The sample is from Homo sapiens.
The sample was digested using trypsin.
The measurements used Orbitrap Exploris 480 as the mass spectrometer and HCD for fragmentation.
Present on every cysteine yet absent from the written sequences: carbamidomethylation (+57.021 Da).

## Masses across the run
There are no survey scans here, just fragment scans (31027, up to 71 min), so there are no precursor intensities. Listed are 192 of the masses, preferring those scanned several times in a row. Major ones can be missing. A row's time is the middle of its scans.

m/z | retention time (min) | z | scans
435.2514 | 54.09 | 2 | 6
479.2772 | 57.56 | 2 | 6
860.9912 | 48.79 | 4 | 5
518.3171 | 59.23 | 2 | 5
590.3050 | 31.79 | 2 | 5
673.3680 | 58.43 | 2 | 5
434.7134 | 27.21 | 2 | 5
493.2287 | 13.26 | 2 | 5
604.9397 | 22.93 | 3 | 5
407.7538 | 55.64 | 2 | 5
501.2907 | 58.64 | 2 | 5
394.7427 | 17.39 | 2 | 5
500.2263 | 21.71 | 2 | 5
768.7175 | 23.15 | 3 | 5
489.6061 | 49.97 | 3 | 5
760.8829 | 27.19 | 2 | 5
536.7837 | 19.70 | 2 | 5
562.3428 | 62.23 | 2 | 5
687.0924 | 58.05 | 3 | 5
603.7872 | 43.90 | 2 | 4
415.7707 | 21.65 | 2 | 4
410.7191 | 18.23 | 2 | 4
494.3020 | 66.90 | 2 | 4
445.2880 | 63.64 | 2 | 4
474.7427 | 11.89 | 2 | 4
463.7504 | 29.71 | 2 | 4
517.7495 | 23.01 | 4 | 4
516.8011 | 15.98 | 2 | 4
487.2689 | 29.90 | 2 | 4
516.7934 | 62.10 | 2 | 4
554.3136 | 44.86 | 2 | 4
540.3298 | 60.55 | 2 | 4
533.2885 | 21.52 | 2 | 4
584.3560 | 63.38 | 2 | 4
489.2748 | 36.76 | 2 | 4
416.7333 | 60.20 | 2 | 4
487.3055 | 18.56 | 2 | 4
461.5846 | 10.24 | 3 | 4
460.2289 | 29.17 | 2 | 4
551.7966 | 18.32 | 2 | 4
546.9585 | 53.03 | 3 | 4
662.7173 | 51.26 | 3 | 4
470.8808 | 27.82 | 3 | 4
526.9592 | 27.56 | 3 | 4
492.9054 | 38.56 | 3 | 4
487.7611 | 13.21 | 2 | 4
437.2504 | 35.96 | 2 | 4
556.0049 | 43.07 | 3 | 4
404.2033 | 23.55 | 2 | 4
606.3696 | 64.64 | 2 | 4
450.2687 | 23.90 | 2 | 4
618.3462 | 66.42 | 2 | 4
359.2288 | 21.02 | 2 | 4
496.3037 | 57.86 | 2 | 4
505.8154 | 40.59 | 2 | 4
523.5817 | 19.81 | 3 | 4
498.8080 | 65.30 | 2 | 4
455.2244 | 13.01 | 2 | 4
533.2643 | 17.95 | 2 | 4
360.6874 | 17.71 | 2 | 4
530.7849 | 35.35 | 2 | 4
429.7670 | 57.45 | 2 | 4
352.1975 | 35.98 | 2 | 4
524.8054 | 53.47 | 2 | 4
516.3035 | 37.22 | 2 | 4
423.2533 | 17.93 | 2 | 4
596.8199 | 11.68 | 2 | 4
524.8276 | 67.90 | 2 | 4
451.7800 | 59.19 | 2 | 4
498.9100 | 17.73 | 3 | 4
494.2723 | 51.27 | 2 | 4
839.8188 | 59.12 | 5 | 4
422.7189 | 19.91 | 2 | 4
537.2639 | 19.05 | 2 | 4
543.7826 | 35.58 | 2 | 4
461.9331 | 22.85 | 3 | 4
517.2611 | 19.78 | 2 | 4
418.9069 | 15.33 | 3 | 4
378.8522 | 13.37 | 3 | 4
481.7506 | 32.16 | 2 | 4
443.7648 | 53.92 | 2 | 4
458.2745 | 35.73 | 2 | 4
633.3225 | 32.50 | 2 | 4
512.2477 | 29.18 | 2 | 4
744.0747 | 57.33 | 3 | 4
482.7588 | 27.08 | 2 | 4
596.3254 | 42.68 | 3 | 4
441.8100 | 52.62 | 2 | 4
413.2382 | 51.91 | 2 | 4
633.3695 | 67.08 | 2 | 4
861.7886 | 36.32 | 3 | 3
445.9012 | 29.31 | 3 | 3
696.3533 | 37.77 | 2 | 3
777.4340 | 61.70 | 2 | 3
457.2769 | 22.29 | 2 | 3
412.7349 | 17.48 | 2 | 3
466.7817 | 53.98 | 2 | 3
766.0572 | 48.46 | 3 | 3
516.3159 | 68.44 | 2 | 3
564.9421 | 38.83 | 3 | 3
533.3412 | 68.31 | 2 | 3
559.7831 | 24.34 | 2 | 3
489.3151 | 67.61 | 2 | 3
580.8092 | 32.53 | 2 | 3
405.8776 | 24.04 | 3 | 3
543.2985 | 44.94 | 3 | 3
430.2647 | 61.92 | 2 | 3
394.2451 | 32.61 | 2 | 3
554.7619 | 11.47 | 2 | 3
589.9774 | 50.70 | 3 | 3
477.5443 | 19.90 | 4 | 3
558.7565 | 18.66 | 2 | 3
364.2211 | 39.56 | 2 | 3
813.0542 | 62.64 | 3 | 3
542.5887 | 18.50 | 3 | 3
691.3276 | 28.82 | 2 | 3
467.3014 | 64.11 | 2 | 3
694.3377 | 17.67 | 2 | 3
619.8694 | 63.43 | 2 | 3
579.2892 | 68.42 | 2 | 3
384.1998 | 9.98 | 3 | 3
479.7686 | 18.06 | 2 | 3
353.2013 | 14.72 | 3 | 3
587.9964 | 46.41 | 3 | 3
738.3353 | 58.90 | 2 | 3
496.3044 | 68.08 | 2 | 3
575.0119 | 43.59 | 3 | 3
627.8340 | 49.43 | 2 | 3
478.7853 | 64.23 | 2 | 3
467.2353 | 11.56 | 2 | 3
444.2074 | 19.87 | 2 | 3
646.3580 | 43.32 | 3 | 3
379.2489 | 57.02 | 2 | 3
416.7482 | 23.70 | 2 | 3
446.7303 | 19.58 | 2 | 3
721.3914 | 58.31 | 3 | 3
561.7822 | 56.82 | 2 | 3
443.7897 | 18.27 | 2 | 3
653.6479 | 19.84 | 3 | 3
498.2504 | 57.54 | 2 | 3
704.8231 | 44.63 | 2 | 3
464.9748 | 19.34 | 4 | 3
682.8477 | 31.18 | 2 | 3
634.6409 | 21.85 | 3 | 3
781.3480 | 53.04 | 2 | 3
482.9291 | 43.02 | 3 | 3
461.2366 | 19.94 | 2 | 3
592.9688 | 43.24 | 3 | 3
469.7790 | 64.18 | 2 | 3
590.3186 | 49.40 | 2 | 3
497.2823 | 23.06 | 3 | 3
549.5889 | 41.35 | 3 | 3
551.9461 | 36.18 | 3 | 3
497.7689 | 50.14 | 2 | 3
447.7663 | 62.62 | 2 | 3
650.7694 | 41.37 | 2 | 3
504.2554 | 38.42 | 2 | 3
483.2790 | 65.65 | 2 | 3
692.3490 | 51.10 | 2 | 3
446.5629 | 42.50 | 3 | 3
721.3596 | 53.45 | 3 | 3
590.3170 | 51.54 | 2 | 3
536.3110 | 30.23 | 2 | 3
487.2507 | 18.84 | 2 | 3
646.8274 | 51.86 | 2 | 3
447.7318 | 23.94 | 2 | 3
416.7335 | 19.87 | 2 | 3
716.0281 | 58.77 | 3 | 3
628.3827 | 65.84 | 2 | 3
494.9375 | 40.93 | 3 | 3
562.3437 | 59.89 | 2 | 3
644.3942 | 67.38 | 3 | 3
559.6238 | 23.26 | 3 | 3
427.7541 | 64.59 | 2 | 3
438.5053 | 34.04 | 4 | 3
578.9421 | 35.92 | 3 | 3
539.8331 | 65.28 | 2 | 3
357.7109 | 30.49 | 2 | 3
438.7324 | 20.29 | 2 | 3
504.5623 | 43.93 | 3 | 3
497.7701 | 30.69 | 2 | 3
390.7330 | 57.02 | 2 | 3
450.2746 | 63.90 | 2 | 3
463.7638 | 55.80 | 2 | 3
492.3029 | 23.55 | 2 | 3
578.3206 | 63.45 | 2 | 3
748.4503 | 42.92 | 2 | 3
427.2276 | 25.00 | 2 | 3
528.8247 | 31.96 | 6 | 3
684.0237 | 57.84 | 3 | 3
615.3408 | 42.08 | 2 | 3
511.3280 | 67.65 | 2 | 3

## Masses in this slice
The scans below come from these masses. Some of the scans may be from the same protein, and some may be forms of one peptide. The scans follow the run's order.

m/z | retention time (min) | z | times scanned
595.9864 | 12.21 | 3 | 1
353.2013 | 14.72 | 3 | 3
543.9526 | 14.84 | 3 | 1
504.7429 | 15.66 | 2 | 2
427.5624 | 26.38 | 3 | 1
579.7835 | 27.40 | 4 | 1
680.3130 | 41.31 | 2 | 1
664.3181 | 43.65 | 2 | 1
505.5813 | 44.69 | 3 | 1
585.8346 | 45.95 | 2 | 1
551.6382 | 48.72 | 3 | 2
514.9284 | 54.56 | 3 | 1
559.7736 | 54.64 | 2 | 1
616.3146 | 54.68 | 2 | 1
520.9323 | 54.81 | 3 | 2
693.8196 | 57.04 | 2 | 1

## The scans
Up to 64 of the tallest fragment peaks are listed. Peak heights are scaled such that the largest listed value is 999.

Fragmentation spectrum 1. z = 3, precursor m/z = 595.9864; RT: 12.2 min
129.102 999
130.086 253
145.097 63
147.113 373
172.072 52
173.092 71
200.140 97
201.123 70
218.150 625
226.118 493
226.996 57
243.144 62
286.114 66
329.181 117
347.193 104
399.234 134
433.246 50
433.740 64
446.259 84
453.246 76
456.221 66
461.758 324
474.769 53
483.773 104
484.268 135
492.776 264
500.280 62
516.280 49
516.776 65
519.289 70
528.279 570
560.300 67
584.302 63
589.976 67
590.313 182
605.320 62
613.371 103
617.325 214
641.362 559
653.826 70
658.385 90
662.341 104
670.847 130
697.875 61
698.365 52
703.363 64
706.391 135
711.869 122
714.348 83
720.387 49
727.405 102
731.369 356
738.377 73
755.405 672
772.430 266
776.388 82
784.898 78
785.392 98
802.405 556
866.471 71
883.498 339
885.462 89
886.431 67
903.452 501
Ranking:
1. RIEELNKTANGNVEAK (prob. 0.99)
Fragment annotation: y1 at 147.113, y2 at 218.150, y3 at 347.193, y4 at 446.259, y5 at 560.300, y6 at 617.325, y7 at 731.369, y8 at 802.405, y9 at 903.452, y10++ at 516.280, b3 at 399.234, b4 at 528.279, b5 at 641.362, b6 at 755.405, b7 at 883.498, b8++ at 492.776, b12++ at 670.847, b13++ at 720.387, b14++ at 784.898, y1-H2O at 129.102, y1-NH3 at 130.086, y2-H2O at 200.140, y2-NH3 at 201.123, y3-H2O at 329.181, y7-NH3 at 714.348, y9-NH3 at 886.431, b6-NH3 at 738.377, b7-NH3 at 866.471, b7-H2O++ at 433.246, b7-NH3++ at 433.740, b8-H2O++ at 483.773, b8-NH3++ at 484.268, b9-H2O++ at 519.289, b11-NH3++ at 605.320, b12-NH3++ at 662.341, b13-NH3++ at 711.869, b14-NH3++ at 776.388, a4 at 500.280, a5 at 613.371, a6 at 727.405, p-H2O+++ at 589.976, p-NH3+++ at 590.313, TA-CO internal at 145.097, NG internal at 172.072, TA internal at 173.092, NK internal at 243.144, NGN internal at 286.114, b14++ 13C at 785.392

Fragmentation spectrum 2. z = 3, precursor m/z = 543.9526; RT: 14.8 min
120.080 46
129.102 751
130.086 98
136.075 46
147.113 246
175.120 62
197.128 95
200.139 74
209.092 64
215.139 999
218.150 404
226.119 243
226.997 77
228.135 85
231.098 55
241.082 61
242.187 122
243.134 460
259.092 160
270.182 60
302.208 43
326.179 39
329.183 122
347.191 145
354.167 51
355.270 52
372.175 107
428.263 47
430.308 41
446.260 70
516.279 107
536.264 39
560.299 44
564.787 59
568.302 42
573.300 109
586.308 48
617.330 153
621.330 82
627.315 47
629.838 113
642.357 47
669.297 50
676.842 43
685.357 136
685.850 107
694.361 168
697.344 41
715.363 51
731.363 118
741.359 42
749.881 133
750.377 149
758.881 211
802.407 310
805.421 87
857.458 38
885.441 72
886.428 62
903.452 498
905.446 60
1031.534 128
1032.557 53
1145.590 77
Against scan 1, the neutral mass is about 156.10 Da lighter. Shared peaks include scan 1's y3, y4, y5, y6, y7, y8, y9 and y10++. Moved by the same mass: scan 1's b3 to 243.134 (b2 here), b4 to 372.175 (b3 here).
Ranking:
1. IEELNKTANGNVEAK (prob. 0.99)
Fragment annotation: y1 at 147.113, y2 at 218.150, y3 at 347.191, y4 at 446.260, y5 at 560.299, y6 at 617.330, y7 at 731.363, y8 at 802.407, y9 at 903.452, y10 at 1031.534, y10++ at 516.279, y11 at 1145.590, y11++ at 573.300, y12++ at 629.838, y13++ at 694.361, y14++ at 758.881, b2 at 243.134, b3 at 372.175, y1-H2O at 129.102, y1-NH3 at 130.086, y2-H2O at 200.139, y3-H2O at 329.183, y9-H2O at 885.441, y9-NH3 at 886.428, y11-NH3++ at 564.787, y12-NH3++ at 621.330, y13-H2O++ at 685.357, y13-NH3++ at 685.850, y14-H2O++ at 749.881, y14-NH3++ at 750.377, b3-H2O at 354.167, a2 at 215.139, LN internal at 228.135, EE-CO internal at 231.098, EE-H2O internal at 241.082, EE internal at 259.092

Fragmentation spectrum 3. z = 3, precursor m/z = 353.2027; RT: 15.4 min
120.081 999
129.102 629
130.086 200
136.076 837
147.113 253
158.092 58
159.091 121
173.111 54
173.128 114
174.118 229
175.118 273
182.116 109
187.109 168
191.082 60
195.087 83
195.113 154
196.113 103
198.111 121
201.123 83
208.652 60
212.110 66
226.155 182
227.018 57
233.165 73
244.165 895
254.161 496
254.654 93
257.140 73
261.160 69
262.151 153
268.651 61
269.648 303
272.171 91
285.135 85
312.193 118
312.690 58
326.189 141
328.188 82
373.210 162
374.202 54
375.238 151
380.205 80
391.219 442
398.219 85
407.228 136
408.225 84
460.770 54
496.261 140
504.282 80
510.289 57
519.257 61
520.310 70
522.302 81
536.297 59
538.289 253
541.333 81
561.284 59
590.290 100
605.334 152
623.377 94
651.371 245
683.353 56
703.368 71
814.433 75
Ranking:
1. HRELFLSR (prob. 0.99)
Fragment annotation: y1 at 175.118, y2 at 262.151, y3 at 375.238, y4 at 522.302, y7++ at 460.770, b3++ at 212.110, b4 at 536.297, b4++ at 268.651, b5 at 683.353, y1-NH3 at 158.092, y6-NH3++ at 374.202, F immonium at 120.081

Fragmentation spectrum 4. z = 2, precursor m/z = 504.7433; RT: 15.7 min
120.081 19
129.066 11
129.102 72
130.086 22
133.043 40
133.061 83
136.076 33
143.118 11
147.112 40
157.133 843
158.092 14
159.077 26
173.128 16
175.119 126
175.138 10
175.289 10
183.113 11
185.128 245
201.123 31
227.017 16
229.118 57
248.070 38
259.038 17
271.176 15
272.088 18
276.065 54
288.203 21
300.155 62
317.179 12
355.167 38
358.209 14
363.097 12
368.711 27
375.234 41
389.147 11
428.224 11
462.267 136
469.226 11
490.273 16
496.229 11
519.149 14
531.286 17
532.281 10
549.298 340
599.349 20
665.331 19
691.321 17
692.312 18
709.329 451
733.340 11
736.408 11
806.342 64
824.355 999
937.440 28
Ranking:
1. ALDCSSSIR (prob. 0.99)
Fragment annotation: y1 at 175.119, y2 at 288.203, y3 at 375.234, y4 at 462.267, y5 at 549.298, y6 at 709.329, y6++ at 355.167, y7 at 824.355, y8 at 937.440, y8++ at 469.226, b2 at 185.128, b3 at 300.155, y1-NH3 at 158.092, y2-NH3 at 271.176, y3-NH3 at 358.209, y5-H2O at 531.286, y6-H2O at 691.321, y7-H2O at 806.342, a2 at 157.133, p-NH3++ at 496.229, SI-CO internal at 173.128, SI-H2O internal at 183.113, SI internal at 201.123, LD internal at 229.118, CS internal at 248.070, DC internal at 276.065, DCS internal at 363.097, LDC internal at 389.147, C(cam) immonium at 133.043

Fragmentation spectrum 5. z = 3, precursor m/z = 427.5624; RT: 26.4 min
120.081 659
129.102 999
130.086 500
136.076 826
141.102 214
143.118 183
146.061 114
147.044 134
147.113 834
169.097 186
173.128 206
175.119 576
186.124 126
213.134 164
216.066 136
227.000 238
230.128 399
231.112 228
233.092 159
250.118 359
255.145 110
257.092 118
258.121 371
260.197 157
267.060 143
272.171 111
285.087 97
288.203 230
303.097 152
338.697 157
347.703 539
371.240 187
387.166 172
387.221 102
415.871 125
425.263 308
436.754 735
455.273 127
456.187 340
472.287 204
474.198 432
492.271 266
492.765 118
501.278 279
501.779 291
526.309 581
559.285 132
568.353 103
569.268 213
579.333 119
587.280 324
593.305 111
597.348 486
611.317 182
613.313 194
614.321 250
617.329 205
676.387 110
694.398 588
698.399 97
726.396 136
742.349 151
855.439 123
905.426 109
Ranking:
1. QFE[Dehydrated]SLPATHIR (prob. 0.45)
2. QFES[Dehydrated]LPATHIR (prob. 0.45)
Fragment annotation (first sequence): y1 at 175.119, y2 at 288.203, y3 at 425.263, y3++ at 213.134, y4 at 526.309, y5 at 597.348, y6 at 694.398, y6++ at 347.703, b3 at 387.166, b4 at 474.198, b5 at 587.280, y4-NH3++ at 255.145, y5-H2O at 579.333, y6-H2O at 676.387, y6-H2O++ at 338.697, b2-H2O at 258.121, b4-H2O at 456.187, b5-H2O at 569.268, a5 at 559.285, F immonium at 120.081

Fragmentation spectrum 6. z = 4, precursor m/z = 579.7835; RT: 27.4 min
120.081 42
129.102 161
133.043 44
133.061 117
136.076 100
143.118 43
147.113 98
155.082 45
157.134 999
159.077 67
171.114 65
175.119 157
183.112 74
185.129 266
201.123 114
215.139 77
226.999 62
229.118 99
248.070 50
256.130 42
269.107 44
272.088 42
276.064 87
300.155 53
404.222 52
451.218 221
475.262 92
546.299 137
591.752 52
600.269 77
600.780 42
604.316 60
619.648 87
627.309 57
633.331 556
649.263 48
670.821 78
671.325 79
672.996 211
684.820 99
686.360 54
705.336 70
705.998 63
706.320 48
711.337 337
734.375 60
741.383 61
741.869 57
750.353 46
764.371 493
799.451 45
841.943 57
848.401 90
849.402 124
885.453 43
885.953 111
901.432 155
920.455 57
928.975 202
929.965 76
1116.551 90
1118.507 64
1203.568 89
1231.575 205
Against scan 4, this peptide measures about 1307.63 Da heavier. The peaks in common include scan 4's b2, b3 and y1.
Ranking:
1. ALDCSSSIRQPSLHMSAAAASR (prob. 0.99)
Fragment annotation: y1 at 175.119, y4 at 404.222, y5 at 475.262, y6 at 546.299, y7 at 633.331, y8 at 764.371, y9 at 901.432, y9++ at 451.218, y16++ at 841.943, y17++ at 885.453, y18++ at 928.975, y18+++ at 619.648, y19+++ at 672.996, y20+++ at 711.337, b2 at 185.129, b3 at 300.155, y18-NH3++ at 920.455, a2 at 157.134, SA internal at 159.077, SI-H2O internal at 183.112, SI internal at 201.123, LD internal at 229.118, CS internal at 248.070, HM internal at 269.107, DC internal at 276.064, C(cam) immonium at 133.043

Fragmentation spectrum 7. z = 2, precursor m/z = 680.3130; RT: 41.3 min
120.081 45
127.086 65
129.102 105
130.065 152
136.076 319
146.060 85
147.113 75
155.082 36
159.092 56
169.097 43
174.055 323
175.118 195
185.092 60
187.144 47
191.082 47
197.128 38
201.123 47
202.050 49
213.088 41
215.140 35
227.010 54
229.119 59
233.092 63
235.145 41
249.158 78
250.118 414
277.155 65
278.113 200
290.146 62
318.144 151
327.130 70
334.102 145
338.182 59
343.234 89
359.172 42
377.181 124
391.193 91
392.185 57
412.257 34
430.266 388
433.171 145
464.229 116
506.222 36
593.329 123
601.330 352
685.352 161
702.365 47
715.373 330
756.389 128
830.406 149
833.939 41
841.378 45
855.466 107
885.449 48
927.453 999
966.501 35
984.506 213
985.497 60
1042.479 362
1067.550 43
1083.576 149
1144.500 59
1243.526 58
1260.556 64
Ranking:
1. VW[Dioxidation]DPDNPLTDR (prob. 0.90)
Fragment annotation: y1 at 175.118, y2 at 290.146, y3 at 391.193, y5 at 601.330, y6 at 715.373, y7 at 830.406, y8 at 927.453, y8++ at 464.229, y9 at 1042.479, y10 at 1260.556, b2 at 318.144, b3 at 433.171, y10-NH3 at 1243.526, PDN internal at 327.130, W immonium at 159.092

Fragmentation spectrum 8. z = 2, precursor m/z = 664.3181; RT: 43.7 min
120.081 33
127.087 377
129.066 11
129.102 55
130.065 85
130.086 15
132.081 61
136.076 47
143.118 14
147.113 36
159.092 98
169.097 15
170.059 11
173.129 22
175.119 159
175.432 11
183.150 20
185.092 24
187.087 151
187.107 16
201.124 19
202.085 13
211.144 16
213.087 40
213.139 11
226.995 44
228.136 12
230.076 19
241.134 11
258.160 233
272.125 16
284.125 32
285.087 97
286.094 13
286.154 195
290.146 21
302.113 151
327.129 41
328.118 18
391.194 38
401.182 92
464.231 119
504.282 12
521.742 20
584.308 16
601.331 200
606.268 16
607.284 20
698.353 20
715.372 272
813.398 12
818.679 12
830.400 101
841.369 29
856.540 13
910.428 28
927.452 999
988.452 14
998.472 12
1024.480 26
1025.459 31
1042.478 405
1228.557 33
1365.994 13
Compared with scan 7, this peptide measures about 31.99 Da lighter. The peaks in common include scan 7's y2, y3, y5, y6, y7, y8, y8++ and y9. Shifted by that mass: that scan's b2 to 286.154, b3 to 401.182, y10 to 1228.557.
Ranking:
1. VWDPDNPLTDR (prob. 0.99)
Fragment annotation: y1 at 175.119, y2 at 290.146, y3 at 391.194, y4 at 504.282, y5 at 601.331, y6 at 715.372, y7 at 830.400, y8 at 927.452, y8++ at 464.231, y9 at 1042.478, y9++ at 521.742, y10 at 1228.557, b2 at 286.154, b3 at 401.182, y5-NH3 at 584.308, y6-NH3 at 698.353, y8-NH3 at 910.428, y9-NH3 at 1025.459, y10-NH3++ at 606.268, a2 at 258.160, PL-CO internal at 183.150, DP-CO internal at 185.092, PL internal at 211.144, DP internal at 213.087, DN internal at 230.076, WD internal at 302.113, PDN internal at 327.129, W immonium at 159.092

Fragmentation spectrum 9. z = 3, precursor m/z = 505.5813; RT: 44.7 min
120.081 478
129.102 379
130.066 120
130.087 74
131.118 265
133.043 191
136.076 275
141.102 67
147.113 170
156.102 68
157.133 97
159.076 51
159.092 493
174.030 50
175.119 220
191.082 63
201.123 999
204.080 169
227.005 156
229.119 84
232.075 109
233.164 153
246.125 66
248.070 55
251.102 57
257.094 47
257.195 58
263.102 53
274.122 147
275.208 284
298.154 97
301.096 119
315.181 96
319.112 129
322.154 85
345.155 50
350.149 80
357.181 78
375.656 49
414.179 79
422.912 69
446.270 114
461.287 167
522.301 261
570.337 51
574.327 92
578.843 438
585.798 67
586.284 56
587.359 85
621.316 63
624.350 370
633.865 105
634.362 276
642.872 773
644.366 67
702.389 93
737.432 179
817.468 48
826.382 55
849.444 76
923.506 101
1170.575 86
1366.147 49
Ranking:
1. LCASCWIYWKK (prob. 0.99)
Fragment annotation: y1 at 147.113, y2 at 275.208, y3 at 461.287, y4 at 624.350, y5 at 737.432, y6 at 923.506, y8 at 1170.575, y8++ at 585.798, y9++ at 621.316, b2 at 274.122, b3 at 345.155, y1-H2O at 129.102, y1-NH3 at 130.087, y2-H2O at 257.195, b4-H2O at 414.179, a2 at 246.125, C(cam) immonium at 133.043, Y immonium at 136.076, W immonium at 159.092

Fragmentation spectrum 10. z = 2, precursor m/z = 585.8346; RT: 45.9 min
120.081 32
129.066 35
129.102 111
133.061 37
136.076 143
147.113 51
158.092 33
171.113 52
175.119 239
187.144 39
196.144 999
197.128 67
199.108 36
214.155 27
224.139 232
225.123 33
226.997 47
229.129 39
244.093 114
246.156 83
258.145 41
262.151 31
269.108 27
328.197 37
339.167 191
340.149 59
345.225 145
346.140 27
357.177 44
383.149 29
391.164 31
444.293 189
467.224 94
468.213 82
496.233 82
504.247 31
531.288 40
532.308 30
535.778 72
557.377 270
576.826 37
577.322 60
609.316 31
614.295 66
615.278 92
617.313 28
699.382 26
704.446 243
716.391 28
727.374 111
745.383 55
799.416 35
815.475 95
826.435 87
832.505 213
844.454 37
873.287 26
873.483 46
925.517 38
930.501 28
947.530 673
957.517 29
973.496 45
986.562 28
Ranking: unknown

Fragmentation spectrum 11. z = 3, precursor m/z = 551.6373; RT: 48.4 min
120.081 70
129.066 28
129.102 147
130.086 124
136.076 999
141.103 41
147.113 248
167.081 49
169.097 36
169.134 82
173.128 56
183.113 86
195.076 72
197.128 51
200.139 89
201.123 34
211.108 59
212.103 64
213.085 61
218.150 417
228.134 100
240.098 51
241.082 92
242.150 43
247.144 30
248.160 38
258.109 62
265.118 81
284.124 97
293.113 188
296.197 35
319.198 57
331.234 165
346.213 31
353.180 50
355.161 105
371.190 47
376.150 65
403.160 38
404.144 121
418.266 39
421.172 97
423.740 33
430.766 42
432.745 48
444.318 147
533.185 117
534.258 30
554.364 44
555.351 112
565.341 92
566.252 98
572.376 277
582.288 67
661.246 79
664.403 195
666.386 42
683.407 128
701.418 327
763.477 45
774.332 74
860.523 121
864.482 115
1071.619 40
Ranking:
1. LNPADAPNPVVFVATK (prob. 0.99)
Fragment annotation: y1 at 147.113, y2 at 248.160, y3 at 319.198, y4 at 418.266, y6 at 664.403, y7 at 763.477, y8 at 860.523, y8++ at 430.766, y10 at 1071.619, b2 at 228.134, b6 at 582.288, y1-H2O at 129.102, y1-NH3 at 130.086, y4-NH3++ at 201.123, b2-NH3 at 211.108, a2 at 200.139, ADA internal at 258.109, PAD internal at 284.124, PVV internal at 296.197, VVF internal at 346.213, PADA internal at 355.161, F immonium at 120.081

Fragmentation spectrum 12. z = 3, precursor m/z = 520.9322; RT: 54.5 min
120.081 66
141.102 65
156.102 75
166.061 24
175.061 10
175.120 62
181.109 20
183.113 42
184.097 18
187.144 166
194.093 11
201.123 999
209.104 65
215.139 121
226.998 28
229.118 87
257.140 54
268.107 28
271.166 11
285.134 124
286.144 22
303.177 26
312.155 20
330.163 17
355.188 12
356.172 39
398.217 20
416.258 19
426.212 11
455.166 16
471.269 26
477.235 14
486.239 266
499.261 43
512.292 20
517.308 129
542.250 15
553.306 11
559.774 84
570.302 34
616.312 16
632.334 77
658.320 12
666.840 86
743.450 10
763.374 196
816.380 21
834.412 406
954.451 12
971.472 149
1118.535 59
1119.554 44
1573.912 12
Ranking:
1. DITLFHAMDTLQR (prob. 0.99)
Fragment annotation: y1 at 175.120, y2 at 303.177, y3 at 416.258, y4 at 517.308, y5 at 632.334, y6 at 763.374, y7 at 834.412, y8 at 971.472, y8++ at 486.239, y9 at 1118.535, y9++ at 559.774, y10++ at 616.312, y11++ at 666.840, b2 at 229.118, b3 at 330.163, y8-NH3 at 954.451, y8-H2O++ at 477.235, y11-NH3++ at 658.320, b3-H2O at 312.155, b6-H2O++ at 355.188, a2 at 201.123, HA-CO internal at 181.109, IT-CO internal at 187.144, HA internal at 209.104, IT internal at 215.139, FH-CO internal at 257.140, FH internal at 285.134, FHA internal at 356.172, LFH internal at 398.217, HAMD internal at 455.166, F immonium at 120.081

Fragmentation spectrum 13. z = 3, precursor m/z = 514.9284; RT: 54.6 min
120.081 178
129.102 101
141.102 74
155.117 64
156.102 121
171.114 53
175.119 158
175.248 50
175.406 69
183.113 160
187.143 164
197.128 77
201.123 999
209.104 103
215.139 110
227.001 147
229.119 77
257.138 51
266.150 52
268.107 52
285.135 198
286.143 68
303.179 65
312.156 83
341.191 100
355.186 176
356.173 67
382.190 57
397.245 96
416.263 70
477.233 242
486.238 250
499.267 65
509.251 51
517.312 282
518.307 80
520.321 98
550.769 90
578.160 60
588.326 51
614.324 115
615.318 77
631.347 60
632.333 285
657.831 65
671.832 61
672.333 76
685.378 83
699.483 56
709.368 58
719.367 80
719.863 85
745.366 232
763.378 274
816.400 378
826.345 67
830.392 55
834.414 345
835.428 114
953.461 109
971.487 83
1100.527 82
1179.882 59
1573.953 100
Ranking: none found

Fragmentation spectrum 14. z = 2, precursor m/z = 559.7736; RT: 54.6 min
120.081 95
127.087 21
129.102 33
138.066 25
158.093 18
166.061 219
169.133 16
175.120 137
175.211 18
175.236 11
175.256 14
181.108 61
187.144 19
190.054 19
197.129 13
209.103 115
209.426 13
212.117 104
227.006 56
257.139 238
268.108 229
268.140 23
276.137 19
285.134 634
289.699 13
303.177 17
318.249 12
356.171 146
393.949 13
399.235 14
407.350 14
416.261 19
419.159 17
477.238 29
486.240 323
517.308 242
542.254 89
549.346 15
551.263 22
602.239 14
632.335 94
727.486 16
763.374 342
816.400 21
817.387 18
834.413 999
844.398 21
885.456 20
Against scan 12, the neutral mass is about 442.24 Da lighter. Shared peaks include that scan's y1, y2, y3, y4, y5, y6, y7 and y8++.
Ranking:
1. FHAMDTLQR (prob. 0.99)
Fragment annotation: y1 at 175.120, y2 at 303.177, y3 at 416.261, y4 at 517.308, y5 at 632.335, y6 at 763.374, y7 at 834.413, y8++ at 486.240, b2 at 285.134, b3 at 356.171, b5 at 602.239, y1-NH3 at 158.093, y3-NH3 at 399.235, y7-H2O at 816.400, y7-NH3 at 817.387, y8-H2O++ at 477.238, a2 at 257.139, p-NH3++ at 551.263, HA-CO internal at 181.108, HA internal at 209.103, AMDT internal at 419.159, F immonium at 120.081

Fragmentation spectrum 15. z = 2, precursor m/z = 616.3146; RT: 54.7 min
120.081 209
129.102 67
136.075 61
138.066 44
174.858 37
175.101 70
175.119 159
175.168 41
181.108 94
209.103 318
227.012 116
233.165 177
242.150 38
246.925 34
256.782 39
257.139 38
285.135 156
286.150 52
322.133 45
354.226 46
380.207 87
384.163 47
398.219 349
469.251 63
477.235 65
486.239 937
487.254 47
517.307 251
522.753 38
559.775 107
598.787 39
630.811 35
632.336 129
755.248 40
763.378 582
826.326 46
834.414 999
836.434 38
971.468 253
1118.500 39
Compared with scan 14, the neutral mass is about 113.08 Da heavier. The peaks in common include scan 14's y1, y4, y5, y6, y7 and y8++. Moved by the same mass: scan 14's b2 to 398.219 (b3 here), b3 to 469.251 (b4 here).
Ranking:
1. LFHAMDTLQR (prob. 0.99)
Fragment annotation: y1 at 175.119, y4 at 517.307, y5 at 632.336, y6 at 763.378, y7 at 834.414, y8 at 971.468, y8++ at 486.239, y9++ at 559.775, b3 at 398.219, b4 at 469.251, y2-NH3 at 286.150, y8-H2O++ at 477.235, b3-H2O at 380.207, a2 at 233.165, HA-CO internal at 181.108, HA internal at 209.103, LQ internal at 242.150, FH-CO internal at 257.139, FH internal at 285.135, F immonium at 120.081

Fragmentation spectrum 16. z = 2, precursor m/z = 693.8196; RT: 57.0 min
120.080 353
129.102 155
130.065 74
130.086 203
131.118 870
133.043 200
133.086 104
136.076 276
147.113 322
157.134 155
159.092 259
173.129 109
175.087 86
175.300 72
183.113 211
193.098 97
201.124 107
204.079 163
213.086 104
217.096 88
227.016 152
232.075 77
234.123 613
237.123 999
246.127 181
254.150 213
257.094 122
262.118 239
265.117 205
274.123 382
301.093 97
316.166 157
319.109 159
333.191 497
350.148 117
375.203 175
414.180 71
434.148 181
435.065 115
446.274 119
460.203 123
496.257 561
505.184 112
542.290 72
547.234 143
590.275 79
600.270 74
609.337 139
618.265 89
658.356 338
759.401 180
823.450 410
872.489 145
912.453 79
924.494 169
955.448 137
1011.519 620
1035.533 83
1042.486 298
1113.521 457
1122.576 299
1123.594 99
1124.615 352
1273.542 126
Against scan 9, this peptide measures about 128.10 Da lighter. Recurring here: scan 9's b2 and y1. Shifted by that mass: that scan's y3 to 333.191 (y2 here), y4 to 496.257 (y3 here), y5 to 609.337 (y4 here), y8 to 1042.486 (y7 here).
Ranking:
1. LCASCWIYWK (prob. 0.99)
Fragment annotation: y1 at 147.113, y2 at 333.191, y3 at 496.257, y4 at 609.337, y6 at 955.448, y7 at 1042.486, y8 at 1113.521, y9 at 1273.542, b2 at 274.123, y1-H2O at 129.102, y1-NH3 at 130.086, y2-NH3 at 316.166, b4-H2O at 414.180, a2 at 246.127, CAS internal at 319.109, SCW internal at 434.148, CWI internal at 460.203, ASCW internal at 505.184, SCWI internal at 547.234, C(cam) immonium at 133.043, Y immonium at 136.076, W immonium at 159.092
Probable second peptide in the scan: NFLSTPQFLYR (2+, m/z 693.36): b2 at 262.118, b3 at 375.203, y6 at 823.450, y7 at 924.494, y8 at 1011.519, y9 at 1124.615

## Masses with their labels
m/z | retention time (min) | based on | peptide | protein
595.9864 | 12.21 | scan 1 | RIEELNKTANGNVEAK | MTA2 (or a close relative)
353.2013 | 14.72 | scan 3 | HRELFLSR | MTA2 (or a close relative)
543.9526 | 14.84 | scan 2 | IEELNKTANGNVEAK | MTA2 (or a close relative)
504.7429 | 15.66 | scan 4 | ALDCSSSIR | MTA2
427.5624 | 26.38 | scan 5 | QFE[Dehydrated]SLPATHIR (site uncertain) | MTA2
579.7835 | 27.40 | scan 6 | ALDCSSSIRQPSLHMSAAAASR | MTA2
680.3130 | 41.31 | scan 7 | VW[Dioxidation]DPDNPLTDR | MTA2
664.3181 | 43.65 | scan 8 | VWDPDNPLTDR | MTA2
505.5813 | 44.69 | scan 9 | LCASCWIYWKK | MTA2
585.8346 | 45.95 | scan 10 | not assigned | -
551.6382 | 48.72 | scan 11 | LNPADAPNPVVFVATK | MTA2
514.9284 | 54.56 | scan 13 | not assigned | -
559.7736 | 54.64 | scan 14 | FHAMDTLQR | MTA2
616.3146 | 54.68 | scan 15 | LFHAMDTLQR | MTA2
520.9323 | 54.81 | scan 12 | DITLFHAMDTLQR | MTA2
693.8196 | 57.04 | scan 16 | LCASCWIYWK | MTA2

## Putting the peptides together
- Scans 1, 2, 3, 4, 5, 6, 7, 8, 9, 11, 12, 14, 15 and 16: 13 peptides of Metastasis-associated protein MTA2 (MTA2, O94776). These scans cover residues 26-41, 85-103, 178-188, 206-240, 390-400 and 596-611 of its 668 residues. 3 of the peptides could also come from a close relative.